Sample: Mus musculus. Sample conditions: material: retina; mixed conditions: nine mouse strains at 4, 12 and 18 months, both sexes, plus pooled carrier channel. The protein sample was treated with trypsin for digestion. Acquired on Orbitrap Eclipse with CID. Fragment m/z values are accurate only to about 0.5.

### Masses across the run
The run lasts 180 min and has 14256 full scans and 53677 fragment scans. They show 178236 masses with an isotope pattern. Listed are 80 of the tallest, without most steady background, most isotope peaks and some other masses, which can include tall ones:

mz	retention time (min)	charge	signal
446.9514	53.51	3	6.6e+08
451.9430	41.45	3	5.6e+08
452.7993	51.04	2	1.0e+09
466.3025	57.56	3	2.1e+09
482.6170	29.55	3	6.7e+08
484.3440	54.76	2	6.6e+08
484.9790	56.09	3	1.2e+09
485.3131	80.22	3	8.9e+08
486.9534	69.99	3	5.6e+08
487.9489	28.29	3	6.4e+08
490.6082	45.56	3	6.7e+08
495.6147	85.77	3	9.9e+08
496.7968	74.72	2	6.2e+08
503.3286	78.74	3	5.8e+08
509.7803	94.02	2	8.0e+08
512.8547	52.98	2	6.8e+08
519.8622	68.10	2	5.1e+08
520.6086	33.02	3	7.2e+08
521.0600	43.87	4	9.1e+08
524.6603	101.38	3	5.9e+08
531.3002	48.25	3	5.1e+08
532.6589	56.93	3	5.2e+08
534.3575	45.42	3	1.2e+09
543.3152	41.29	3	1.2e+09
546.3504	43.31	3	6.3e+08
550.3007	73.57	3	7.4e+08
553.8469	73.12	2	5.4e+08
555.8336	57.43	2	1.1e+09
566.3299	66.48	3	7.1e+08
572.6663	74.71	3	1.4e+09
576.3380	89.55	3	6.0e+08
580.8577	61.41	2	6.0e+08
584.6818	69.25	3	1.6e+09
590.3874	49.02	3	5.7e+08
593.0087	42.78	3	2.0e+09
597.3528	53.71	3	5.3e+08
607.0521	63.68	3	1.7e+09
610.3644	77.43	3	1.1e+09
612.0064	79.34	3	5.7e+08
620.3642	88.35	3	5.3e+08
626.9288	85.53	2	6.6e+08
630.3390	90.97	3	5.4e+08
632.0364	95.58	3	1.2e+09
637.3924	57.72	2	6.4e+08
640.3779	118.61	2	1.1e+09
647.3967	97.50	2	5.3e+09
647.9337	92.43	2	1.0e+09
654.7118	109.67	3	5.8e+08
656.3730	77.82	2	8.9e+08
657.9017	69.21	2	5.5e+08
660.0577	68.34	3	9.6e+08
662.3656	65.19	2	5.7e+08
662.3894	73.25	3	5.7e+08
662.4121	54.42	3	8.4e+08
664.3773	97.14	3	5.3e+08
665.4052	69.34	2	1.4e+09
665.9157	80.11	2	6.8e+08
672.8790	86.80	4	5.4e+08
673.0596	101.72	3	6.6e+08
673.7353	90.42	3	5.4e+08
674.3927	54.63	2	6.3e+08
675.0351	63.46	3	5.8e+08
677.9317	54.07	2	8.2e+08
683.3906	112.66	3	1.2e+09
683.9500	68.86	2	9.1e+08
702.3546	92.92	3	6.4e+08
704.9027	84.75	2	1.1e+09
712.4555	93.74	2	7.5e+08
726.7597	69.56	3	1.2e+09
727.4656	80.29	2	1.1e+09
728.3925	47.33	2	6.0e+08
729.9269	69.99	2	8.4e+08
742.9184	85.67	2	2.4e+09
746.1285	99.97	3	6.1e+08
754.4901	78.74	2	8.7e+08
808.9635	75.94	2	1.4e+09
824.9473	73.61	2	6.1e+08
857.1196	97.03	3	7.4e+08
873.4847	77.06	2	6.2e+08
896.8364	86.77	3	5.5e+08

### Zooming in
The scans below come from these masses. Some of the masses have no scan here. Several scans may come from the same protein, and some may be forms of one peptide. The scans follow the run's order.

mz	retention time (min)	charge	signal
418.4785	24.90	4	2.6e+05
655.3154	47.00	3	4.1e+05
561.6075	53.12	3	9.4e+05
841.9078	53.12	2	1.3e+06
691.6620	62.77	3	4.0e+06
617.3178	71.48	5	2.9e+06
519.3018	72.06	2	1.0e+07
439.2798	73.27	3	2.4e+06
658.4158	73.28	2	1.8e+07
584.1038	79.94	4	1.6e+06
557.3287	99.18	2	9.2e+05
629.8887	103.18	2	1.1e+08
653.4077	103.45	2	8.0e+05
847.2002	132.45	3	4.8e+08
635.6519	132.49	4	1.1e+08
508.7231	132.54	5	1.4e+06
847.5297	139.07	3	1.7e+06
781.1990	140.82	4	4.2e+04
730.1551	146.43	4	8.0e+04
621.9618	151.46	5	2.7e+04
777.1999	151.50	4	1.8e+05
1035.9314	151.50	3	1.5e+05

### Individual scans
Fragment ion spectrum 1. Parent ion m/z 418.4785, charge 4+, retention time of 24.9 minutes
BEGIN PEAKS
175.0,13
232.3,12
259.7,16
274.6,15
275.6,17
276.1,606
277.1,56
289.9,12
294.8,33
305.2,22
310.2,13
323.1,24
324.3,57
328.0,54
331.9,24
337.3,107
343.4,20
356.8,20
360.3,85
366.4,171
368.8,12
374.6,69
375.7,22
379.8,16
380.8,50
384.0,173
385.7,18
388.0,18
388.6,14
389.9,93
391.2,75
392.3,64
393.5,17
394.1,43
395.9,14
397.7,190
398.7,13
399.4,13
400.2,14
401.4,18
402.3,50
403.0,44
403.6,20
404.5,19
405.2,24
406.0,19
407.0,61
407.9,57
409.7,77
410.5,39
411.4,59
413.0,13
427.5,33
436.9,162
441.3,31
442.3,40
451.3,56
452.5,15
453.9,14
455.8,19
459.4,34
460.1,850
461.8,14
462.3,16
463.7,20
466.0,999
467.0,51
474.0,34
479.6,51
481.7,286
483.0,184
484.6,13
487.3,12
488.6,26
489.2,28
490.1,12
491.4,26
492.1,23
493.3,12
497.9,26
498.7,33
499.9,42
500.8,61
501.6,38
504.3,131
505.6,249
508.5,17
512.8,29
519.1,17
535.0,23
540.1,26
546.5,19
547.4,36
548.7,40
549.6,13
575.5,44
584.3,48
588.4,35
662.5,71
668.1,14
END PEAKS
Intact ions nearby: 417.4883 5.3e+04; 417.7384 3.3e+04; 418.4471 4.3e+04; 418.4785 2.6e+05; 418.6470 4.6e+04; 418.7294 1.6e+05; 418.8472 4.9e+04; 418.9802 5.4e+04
Ranking:
  (+304.21)-GREPGAHSALDTR (prob. 0.99)
From: Secretogranin-1 (Chgb, P16014)
Fragment matches:
ion	m/z
y2	276.1
b7^3	337.3
b8^3	366.4
b9^3	389.9
b6^2	436.9
b11^3	466.0
y4	504.3
b7^2	505.6

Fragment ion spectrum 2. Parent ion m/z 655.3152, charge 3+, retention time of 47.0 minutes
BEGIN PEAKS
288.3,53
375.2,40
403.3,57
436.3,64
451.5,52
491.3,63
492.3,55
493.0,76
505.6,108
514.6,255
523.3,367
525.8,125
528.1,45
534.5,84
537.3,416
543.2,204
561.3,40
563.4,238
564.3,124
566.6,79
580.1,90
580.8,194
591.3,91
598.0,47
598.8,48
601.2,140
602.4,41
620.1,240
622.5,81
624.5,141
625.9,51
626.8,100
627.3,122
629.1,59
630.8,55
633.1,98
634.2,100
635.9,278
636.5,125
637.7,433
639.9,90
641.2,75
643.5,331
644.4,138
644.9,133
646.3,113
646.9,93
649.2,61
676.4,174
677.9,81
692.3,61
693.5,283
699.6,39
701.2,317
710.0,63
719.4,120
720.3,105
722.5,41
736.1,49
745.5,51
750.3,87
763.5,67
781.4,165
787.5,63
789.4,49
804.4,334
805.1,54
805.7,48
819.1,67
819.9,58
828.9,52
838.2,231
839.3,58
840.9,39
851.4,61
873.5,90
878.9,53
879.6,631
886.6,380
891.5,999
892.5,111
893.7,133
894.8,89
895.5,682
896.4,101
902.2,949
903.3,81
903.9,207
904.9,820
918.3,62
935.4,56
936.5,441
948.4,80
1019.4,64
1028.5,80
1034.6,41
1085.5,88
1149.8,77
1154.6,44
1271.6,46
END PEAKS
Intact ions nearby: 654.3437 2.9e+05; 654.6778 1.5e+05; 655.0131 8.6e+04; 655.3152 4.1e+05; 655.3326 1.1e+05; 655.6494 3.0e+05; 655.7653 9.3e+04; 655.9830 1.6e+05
Ranking:
  (+304.21)-MQEGEGHSQLC(+57.02)LDR (prob. 0.99)
From: General transcription factor 3C polypeptide 2 (Gm29609, Q3UU56)
Fragment matches:
ion	m/z
y3	403.3
b1	436.3
y8^2	514.6
b7^2	537.3
y9^2	543.2
y4	563.4
b8^2	580.8
b9^2	644.9
y5	676.4
b3	693.5
y12^2 or b10^2	701.2
b4	750.3
b11^2	781.4
y6	804.4
b12^2	838.2
b5	879.6
b13-18^2	886.6
y7	891.5
y7 iso1	892.5
b13^2	895.5
b6	936.5
y8	1028.5
y9	1085.5
y11	1271.6

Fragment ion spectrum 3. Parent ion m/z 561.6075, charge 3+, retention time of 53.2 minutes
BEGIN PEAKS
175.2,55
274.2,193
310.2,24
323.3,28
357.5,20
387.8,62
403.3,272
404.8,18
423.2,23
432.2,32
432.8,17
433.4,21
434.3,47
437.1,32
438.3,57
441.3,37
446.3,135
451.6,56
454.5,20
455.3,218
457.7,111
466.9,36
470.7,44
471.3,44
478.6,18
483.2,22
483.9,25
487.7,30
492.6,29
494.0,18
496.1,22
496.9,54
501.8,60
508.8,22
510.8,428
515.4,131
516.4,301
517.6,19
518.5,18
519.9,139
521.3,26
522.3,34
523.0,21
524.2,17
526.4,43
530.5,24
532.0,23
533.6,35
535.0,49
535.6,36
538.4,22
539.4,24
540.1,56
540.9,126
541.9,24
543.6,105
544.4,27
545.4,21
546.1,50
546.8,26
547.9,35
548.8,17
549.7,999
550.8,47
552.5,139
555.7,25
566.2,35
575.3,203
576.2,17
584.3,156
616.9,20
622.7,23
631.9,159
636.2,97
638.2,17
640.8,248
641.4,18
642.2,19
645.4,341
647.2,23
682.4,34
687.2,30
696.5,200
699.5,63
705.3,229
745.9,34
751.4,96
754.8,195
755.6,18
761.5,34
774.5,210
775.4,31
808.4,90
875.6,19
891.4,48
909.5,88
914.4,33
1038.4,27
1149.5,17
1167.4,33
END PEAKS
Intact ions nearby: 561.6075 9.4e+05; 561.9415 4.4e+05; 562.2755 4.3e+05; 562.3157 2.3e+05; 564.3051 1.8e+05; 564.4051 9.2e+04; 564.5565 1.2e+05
Ranking:
  (+304.21)-ESDDGTEELEVR (prob. 0.99)
From: Gephyrin (Gphn, Q8BUV3)
Fragment matches:
ion	m/z
y1	175.2
y2	274.2
y6^2	387.8
y3	403.3
b1	434.3
y7^2	438.3
b6-18^2	446.3
b6^2	455.3
y8-18^2	457.7
y8^2	466.9
b7-18^2	510.8
y9-18^2	515.4
y4	516.4
y4 iso1	517.6
b7^2	519.9
b2	521.3
b8-18^2	575.3
b8^2	584.3
b9-18^2	631.9
b3	636.2
b9^2	640.8
y5	645.4
b10-18^2	696.5
b10^2	705.3
b4	751.4
b11^2	754.8
y6	774.5
y6 iso1	775.4
b5	808.4
b6-18	891.4
b6	909.5
b7	1038.4

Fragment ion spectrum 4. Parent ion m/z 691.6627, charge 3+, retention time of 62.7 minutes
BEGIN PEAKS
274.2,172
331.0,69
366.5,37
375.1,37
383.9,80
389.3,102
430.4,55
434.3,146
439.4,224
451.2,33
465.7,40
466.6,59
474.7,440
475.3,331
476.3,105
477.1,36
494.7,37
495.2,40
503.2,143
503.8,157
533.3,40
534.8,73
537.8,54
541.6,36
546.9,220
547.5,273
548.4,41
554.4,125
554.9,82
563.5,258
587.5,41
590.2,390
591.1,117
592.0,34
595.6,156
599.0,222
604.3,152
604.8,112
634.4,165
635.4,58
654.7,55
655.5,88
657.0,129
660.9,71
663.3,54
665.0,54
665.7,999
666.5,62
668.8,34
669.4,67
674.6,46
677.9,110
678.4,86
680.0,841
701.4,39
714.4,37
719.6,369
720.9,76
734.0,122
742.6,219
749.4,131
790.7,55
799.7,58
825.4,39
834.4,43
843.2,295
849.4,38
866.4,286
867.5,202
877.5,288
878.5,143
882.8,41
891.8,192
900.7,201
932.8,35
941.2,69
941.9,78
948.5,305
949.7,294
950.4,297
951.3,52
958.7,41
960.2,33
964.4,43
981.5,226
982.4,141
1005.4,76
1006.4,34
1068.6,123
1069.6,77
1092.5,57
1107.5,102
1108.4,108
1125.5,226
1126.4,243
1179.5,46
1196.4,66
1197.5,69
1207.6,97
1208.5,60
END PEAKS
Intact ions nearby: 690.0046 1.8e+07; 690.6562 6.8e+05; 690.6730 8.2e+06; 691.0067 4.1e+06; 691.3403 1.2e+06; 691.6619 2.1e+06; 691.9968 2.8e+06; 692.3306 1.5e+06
Ranking:
  (+304.21)-ELSDQAGSDFENSDVR (prob. 0.99)
From: Heat shock 70 kDa protein 12A (Hspa12a, Q8K0U4)
Fragment matches:
ion	m/z
y2	274.2
y3	389.3
b1	434.3
b6^2	474.7
y4	476.3
y4 iso1	477.1
y9^2	534.8
b8^2	546.9
y10^2	563.5
y5	590.2
y5 iso1	591.1
y11^2	599.0
b9^2	604.3
b3	634.4
b3 iso1	635.4
b10^2	677.9
y6-18	701.4
b11^2	742.6
b4	749.4
b13^2	843.2
y7	866.4
y7 iso1	867.5
b5	877.5
b5 iso1	878.5
b14^2	900.7
b6	948.5
b15^2	950.4
y8	981.5
y8 iso1	982.4
y9	1068.6
y9 iso1	1069.6
b8	1092.5
y10-18	1107.5
y10	1125.5
b9	1207.6
b9 iso1	1208.5

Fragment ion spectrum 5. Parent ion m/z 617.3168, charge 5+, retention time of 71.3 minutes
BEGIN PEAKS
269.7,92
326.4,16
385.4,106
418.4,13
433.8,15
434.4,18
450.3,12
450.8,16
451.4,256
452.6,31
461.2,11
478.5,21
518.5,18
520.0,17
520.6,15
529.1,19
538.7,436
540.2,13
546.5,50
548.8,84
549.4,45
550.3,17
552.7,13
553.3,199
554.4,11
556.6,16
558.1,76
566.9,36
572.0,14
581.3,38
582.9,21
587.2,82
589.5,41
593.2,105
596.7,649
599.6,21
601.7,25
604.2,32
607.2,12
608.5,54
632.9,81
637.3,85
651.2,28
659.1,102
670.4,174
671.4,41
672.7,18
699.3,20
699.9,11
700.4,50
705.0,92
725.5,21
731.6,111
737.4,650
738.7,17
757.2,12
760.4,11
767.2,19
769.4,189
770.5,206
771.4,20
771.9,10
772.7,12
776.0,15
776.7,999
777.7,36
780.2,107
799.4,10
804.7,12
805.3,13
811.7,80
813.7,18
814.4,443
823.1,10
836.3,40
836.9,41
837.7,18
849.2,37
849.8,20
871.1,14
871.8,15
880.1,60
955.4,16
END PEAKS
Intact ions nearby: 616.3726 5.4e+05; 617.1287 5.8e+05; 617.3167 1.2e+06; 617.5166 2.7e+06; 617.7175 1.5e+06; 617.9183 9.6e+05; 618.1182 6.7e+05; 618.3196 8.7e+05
Ranking:
  (+304.21)-FHSFGYAARDFYHDLDPSEAK(+304.21) as its M+1 isotope (prob. 0.30)
From: Heat shock 70 kDa protein 12A (Hspa12a, Q8K0U4), if the peptide is right
Fragment matches:
ion	m/z
y1	451.4
y1 iso1	452.6
b2	589.5
b8^2	593.2

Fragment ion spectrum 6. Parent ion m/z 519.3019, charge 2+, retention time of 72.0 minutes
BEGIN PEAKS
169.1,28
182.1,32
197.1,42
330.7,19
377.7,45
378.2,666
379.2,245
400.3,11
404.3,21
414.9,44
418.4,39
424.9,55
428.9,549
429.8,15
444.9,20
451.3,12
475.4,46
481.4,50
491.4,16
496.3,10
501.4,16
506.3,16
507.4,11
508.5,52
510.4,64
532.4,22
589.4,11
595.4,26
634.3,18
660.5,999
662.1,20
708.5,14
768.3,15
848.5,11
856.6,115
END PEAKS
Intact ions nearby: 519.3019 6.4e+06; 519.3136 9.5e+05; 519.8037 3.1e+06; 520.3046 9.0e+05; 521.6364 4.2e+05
Ranking:
  (+304.21)-VGAGAPVY (prob. 0.98)
From: Histone H2AX (H2ax, P27661) (or a close relative)
Fragment matches:
ion	m/z
y1	182.1
y3	378.2
y3 iso1	379.2
b1	404.3
p-18^2	510.4
b3	532.4
b4	589.4
b5	660.5
b7	856.6

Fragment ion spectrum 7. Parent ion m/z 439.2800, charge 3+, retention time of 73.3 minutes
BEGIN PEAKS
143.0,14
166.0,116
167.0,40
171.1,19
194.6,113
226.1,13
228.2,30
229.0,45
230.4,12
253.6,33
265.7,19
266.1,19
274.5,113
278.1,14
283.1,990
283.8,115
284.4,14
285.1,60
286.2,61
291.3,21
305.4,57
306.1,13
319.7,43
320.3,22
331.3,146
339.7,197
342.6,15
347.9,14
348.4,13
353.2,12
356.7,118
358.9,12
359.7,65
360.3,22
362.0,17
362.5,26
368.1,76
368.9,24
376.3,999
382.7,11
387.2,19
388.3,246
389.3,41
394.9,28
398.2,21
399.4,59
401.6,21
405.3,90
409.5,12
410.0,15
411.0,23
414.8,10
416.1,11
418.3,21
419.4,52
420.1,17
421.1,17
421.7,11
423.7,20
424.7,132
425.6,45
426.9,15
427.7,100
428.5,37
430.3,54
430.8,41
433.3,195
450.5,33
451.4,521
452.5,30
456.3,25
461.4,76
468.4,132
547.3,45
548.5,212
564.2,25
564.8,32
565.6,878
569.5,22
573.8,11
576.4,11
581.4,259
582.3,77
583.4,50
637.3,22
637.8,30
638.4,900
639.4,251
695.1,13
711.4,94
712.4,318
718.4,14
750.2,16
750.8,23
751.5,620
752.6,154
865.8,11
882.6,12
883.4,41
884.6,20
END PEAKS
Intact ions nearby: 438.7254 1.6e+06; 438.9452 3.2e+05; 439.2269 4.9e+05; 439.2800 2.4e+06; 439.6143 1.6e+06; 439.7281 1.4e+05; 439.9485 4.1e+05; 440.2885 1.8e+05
Ranking:
  (+304.21)-GGYGLLK(+304.21) (prob. 0.98)
From: Phospholipid-transporting ATPase (Atp8b4, F2Z411)
Fragment matches:
ion	m/z
y2^2	283.1
b2	419.4
y1	451.4
y1 iso1	452.5

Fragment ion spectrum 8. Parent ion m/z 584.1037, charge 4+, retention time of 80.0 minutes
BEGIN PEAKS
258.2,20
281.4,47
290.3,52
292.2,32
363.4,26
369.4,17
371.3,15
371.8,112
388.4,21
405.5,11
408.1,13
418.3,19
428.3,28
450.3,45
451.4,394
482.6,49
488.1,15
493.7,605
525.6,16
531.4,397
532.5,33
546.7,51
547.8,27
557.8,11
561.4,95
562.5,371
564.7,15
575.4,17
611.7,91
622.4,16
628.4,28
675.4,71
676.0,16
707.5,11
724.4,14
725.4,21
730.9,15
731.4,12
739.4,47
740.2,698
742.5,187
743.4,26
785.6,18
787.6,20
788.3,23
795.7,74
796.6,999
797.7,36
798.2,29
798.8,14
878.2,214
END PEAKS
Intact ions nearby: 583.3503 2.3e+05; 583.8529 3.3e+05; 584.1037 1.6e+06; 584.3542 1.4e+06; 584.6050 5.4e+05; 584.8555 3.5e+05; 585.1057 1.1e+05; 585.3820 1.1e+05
Ranking:
  (+304.21)-ILK(+304.21)EEQELYQK(+304.21) (prob. 0.99)
From: Unconventional myosin-VI (Myo6, Q64331)
Fragment matches:
ion	m/z
y2^2	290.3
y3^2	371.8
y4^2	428.3
y1	451.4
b3^2	482.6
b2	531.4
b2 iso1	532.5
y2-18	561.4
b5^2	611.7
b6^2	675.4
y3-17	725.4
b7^2	740.2
y3	742.5
y3 iso1	743.4
b8^2	796.6
b9^2	878.2

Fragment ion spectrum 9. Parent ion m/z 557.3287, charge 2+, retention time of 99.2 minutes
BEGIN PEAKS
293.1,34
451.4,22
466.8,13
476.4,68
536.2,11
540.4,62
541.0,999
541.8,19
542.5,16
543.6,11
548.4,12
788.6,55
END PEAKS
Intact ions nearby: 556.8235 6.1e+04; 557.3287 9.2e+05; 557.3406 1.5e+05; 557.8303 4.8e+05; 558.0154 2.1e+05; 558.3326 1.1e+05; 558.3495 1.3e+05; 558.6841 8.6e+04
Ranking:
  (+304.21)-LSSAGLVY (prob. 0.60)
From: MYG1 exonuclease (Myg1, Q9JK81), if the peptide is right
Fragment matches:
ion	m/z
y4	451.4

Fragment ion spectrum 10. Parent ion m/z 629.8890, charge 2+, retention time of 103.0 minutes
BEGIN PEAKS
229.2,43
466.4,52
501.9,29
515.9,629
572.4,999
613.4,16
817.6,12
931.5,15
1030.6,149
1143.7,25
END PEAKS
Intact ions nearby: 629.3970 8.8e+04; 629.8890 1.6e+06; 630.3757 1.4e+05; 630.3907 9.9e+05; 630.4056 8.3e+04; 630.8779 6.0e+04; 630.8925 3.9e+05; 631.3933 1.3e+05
Ranking:
  (+304.21)-VTIAQGGVLP (prob. 0.90)
From: Histone H2AX (H2ax, P27661) (or a close relative)
Fragment matches:
ion	m/z
y2	229.2
b5	817.6
b7	931.5
b8	1030.6
b9	1143.7

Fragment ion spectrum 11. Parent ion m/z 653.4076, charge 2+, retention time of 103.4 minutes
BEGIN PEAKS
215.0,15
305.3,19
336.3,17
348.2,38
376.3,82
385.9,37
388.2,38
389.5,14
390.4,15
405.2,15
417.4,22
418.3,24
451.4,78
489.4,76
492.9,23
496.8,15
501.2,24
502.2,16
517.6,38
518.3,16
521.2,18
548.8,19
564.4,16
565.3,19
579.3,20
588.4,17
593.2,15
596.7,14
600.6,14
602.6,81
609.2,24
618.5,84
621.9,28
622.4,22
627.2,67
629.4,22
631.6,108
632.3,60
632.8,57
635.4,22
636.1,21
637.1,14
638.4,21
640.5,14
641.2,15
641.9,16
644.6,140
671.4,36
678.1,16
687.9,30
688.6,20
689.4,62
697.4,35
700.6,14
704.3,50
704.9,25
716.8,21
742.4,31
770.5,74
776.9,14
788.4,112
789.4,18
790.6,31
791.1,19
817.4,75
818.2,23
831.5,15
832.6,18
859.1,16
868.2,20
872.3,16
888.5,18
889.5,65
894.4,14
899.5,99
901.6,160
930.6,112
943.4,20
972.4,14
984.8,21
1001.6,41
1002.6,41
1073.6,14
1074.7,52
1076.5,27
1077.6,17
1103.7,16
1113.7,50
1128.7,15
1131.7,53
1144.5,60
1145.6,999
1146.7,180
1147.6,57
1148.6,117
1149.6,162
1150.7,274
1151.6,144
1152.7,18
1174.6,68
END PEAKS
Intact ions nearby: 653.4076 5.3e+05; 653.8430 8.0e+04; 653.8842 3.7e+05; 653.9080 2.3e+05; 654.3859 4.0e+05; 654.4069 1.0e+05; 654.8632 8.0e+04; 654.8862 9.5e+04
Ranking:
  (+304.21)-ALLSVLTER (prob. 0.99)
From: 5-oxoprolinase (Oplah, Q8K010)
Fragment matches:
ion	m/z
a1	348.2
b1	376.3
y3-17	388.2
b2	489.4
y4-17	501.2
b3	602.6
p-18^2	644.6
b4-18	671.4
b4	689.4
y6	704.3
b5-18	770.5
b5	788.4
b5 iso1	789.4
y7	817.4
b6	901.6
y8	930.6
b7	1002.6
b8-18	1113.7
b8	1131.7

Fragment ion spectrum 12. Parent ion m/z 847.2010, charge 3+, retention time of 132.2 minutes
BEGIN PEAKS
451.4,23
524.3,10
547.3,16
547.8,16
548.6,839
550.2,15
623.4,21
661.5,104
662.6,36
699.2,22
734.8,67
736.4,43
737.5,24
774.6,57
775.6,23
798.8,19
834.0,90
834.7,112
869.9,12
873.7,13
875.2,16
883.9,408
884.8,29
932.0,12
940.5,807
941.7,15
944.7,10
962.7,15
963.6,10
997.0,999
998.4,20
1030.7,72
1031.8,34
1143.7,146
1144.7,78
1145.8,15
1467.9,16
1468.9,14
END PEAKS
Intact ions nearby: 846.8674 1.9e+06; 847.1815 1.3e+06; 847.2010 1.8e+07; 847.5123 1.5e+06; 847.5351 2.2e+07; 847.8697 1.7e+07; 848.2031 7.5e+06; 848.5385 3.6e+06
Ranking:
  (+304.21)-VTIAQGGVLPNIQAVLLPK(+304.21) (prob. 0.99)
From: Histone H2AX (H2ax, P27661) (or a close relative)
Fragment matches:
ion	m/z
y1	451.4
y2	548.6
y3	661.5
y3 iso1	662.6
y10^2	699.2
b12^2	734.8
y4	774.6
y4 iso1	775.6
b14^2 or y13^2	834.0
b15^2	883.9
b16^2	940.5
y6	944.7
b17^2	997.0
b8	1030.7
b8 iso1	1031.8
b9	1143.7
b9 iso1	1144.7
b12	1467.9
b12 iso1	1468.9

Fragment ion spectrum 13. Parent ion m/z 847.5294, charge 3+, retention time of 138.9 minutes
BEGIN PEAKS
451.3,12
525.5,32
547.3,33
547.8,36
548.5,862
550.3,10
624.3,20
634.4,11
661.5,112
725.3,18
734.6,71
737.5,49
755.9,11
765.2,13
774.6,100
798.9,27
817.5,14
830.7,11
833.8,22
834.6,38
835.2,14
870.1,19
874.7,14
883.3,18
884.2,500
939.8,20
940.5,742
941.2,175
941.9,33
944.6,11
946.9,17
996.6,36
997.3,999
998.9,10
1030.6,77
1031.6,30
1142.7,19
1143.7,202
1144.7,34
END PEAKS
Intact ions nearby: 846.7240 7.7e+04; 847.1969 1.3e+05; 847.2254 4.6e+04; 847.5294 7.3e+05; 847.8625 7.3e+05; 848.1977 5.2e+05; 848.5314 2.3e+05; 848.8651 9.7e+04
Against scan 12, this peptide measures about 0.99 Da heavier. Shared peaks include scan 12's b8, b9, b15^2, b16^2, b17^2, y2, y3 and y4.
Ranking:
  (+304.21)-VTIAQGGVLPN(+0.98)IQAVLLPK(+304.21) (prob. 0.70)
  (+304.21)-VTIAQGGVLPNIQ(+0.98)AVLLPK(+304.21) (prob. 0.25)
From: Histone H2AX (H2ax, P27661) (or a close relative)
Fragment matches (best match):
ion	m/z
y2	548.5
y3	661.5
y4	774.6
b13^2	798.9
b15^2	884.2
b16^2	940.5
b17^2	997.3
b8	1030.6
b8 iso1	1031.6
b9	1143.7
b9 iso1	1144.7

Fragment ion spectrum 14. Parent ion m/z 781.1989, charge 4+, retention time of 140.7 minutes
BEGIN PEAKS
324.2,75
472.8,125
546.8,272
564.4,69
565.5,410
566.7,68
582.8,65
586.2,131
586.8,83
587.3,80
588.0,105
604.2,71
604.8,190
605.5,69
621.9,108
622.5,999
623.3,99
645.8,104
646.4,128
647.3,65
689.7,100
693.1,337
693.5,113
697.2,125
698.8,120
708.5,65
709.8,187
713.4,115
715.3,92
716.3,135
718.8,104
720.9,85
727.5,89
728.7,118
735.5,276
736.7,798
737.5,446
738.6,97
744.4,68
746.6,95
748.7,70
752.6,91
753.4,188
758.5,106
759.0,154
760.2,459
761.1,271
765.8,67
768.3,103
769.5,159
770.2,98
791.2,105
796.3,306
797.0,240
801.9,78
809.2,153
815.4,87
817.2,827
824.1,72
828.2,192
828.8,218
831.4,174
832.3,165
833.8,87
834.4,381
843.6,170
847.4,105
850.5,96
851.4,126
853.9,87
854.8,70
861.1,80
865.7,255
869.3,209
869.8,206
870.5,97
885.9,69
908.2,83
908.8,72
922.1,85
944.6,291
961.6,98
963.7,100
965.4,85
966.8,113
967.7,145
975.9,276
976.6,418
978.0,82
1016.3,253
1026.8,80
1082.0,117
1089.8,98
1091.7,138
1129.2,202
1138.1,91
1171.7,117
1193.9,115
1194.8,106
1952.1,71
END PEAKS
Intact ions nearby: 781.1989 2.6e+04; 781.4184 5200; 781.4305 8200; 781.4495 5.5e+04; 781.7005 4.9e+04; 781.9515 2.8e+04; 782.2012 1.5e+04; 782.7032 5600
Ranking:
  (+304.21)-VELNALM(+15.99)TDETISNVPILILGNK(+304.21) (prob. 0.99)
From: Small COPII coat GTPase SAR1A (Sar1a, P36536)
Fragment matches:
ion	m/z
y2	565.5
y2 iso1	566.7
y3-17	605.5
y3	622.5
y3 iso1	623.3
b3	646.4
b3 iso1	647.3
y10^2	693.1
y4	735.5
y11^2	736.7
b4 or b11-18^2	760.2
b11^2	769.5
b12-18^2	817.2
b5	831.4
y13-18^2 or b20^3	834.4
y13^2	843.6
b13^2	869.3
y14^2	908.2
b6	944.6
y6	961.6
y15^2	965.4
b15^2	975.9
y16^2	1016.3
y17^2	1089.8
b7	1091.7
y8	1171.7

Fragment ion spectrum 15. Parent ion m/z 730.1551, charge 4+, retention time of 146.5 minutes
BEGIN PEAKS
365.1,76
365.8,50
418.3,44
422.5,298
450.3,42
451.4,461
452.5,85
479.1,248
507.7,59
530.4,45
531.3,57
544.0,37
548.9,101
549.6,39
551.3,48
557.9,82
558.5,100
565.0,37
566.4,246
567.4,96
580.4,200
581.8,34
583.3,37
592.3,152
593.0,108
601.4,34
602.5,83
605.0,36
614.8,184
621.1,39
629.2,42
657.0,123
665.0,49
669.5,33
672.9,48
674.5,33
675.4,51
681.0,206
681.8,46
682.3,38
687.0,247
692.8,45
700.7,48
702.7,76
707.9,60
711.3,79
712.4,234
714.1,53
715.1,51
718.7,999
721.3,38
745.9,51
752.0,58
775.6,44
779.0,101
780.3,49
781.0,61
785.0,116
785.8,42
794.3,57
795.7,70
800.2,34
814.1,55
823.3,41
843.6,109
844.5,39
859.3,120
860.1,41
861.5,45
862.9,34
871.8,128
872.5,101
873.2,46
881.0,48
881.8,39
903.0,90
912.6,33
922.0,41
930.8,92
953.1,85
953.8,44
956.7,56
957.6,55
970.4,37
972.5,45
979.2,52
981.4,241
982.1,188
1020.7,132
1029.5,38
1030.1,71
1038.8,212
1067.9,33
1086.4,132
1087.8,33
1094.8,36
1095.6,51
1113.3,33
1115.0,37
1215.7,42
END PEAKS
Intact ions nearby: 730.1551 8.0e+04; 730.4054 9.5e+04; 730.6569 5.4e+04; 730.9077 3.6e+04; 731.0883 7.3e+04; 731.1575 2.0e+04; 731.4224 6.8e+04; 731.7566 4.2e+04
Ranking:
  (+304.21)-LLAQLLGTSEEDSVVDTIYDK(+304.21) (prob. 0.99)
From: MYG1 exonuclease (Myg1, Q9JK81)
Fragment matches:
ion	m/z
b1	418.3
y1	451.4
y1 iso1	452.5
b6^2	479.1
b2	531.3
y2	566.4
y2 iso1	567.4
b3	602.5
b10-18^2	657.0
y3-17 or b4-18	712.4
b12-18^2	779.0
b5	843.6
b5 iso1	844.5
y12^2	859.3
b15^2	930.8
y14^2	953.1
b6	956.7
y15^2	981.4
b17^2	1038.8
b18-18^2 or y17-17^2	1086.4

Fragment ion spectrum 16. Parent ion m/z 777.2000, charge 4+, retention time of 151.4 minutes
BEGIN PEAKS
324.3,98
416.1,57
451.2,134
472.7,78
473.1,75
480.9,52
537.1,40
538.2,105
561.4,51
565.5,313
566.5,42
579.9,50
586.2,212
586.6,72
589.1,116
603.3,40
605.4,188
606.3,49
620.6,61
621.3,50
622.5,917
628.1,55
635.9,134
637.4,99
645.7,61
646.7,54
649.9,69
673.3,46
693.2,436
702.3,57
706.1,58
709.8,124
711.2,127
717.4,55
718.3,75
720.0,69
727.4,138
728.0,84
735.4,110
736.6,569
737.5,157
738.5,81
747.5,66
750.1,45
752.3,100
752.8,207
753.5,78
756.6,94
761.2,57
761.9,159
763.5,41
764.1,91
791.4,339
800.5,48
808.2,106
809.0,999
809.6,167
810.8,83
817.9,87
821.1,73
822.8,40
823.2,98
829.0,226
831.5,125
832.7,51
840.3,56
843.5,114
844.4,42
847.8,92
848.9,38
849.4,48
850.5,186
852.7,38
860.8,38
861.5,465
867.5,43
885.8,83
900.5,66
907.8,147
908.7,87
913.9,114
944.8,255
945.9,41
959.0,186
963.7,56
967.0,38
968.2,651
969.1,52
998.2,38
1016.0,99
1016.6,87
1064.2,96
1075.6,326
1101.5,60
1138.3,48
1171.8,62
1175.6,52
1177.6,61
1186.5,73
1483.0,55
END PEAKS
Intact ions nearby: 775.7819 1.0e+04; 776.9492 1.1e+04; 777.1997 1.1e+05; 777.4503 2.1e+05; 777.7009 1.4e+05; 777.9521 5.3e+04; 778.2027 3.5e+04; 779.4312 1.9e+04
Compared with scan 14, this peptide measures about 16.00 Da lighter. The peaks in common include scan 14's y2, y3, y4, y8, y10^2, y11^2, y13^2 and y16^2. Moved by the same mass, divided by the ion's charge: that scan's b7 to 1075.6, b13^2 to 861.5, b15^2 to 968.2.
Ranking:
  (+304.21)-VELNALMTDETISNVPILILGNK(+304.21) (prob. 0.99)
From: Small COPII coat GTPase SAR1A (Sar1a, P36536)
Fragment matches:
ion	m/z
y1	451.2
y7^2 or b7^2	538.2
y2	565.5
y2 iso1	566.5
b8^2	589.1
y3-17	605.4
y3-17 iso1	606.3
y3	622.5
y9^2	635.9
y10^2	693.2
y4	735.4
y11^2	736.6
b12-18^2	809.0
b12^2	817.9
b5	831.5
y13^2	843.5
b13^2	861.5
b15-18^2	959.0
b15^2	968.2
y16^2	1016.0
b17-18^2	1064.2
b7	1075.6
y18^2	1138.3
y8	1171.8

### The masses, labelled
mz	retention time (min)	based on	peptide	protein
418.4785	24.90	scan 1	(+304.21)-GREPGAHSALDTR	Chgb
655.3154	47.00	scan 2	(+304.21)-MQEGEGHSQLC(+57.02)LDR	General transcription factor 3C polypeptide 2 (Q3UU56)
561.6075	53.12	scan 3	(+304.21)-ESDDGTEELEVR	Gphn
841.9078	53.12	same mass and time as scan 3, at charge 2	(+304.21)-ESDDGTEELEVR	Gphn
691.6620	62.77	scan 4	(+304.21)-ELSDQAGSDFENSDVR	Hspa12a
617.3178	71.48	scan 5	(+304.21)-FHSFGYAARDFYHDLDPSEAK(+304.21) as its M+1 isotope (only a guess)	Hspa12a, if the peptide is right
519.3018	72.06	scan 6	(+304.21)-VGAGAPVY	H2ax (or a close relative)
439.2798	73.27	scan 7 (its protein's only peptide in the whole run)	(+304.21)-GGYGLLK(+304.21)	Atp8b4 (rests on one peptide)
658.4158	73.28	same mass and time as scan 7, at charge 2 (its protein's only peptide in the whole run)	(+304.21)-GGYGLLK(+304.21)	Atp8b4 (rests on one peptide)
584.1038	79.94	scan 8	(+304.21)-ILK(+304.21)EEQELYQK(+304.21)	Myo6
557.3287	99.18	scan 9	(+304.21)-LSSAGLVY (uncertain)	Myg1, if the peptide is right
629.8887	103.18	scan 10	(+304.21)-VTIAQGGVLP	H2ax (or a close relative)
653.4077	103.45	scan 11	(+304.21)-ALLSVLTER	Oplah
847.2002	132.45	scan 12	(+304.21)-VTIAQGGVLPNIQAVLLPK(+304.21)	H2ax (or a close relative)
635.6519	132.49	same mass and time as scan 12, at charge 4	(+304.21)-VTIAQGGVLPNIQAVLLPK(+304.21)	H2ax (or a close relative)
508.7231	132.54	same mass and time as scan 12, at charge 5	(+304.21)-VTIAQGGVLPNIQAVLLPK(+304.21)	H2ax (or a close relative)
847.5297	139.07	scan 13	(+304.21)-VTIAQGGVLPN(+0.98)IQAVLLPK(+304.21) (site uncertain)	H2ax (or a close relative)
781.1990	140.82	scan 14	(+304.21)-VELNALM(+15.99)TDETISNVPILILGNK(+304.21)	Sar1a
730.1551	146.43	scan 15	(+304.21)-LLAQLLGTSEEDSVVDTIYDK(+304.21)	Myg1
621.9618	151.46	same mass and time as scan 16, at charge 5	(+304.21)-VELNALMTDETISNVPILILGNK(+304.21)	Sar1a
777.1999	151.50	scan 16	(+304.21)-VELNALMTDETISNVPILILGNK(+304.21)	Sar1a
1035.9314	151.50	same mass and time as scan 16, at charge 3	(+304.21)-VELNALMTDETISNVPILILGNK(+304.21)	Sar1a

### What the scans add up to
- Scans 6, 10, 12 and 13: 3 peptides of Histone H2AX (H2ax, P27661). These scans cover residues 44-51 and 101-119 of its 143 residues. Each could also come from a close relative.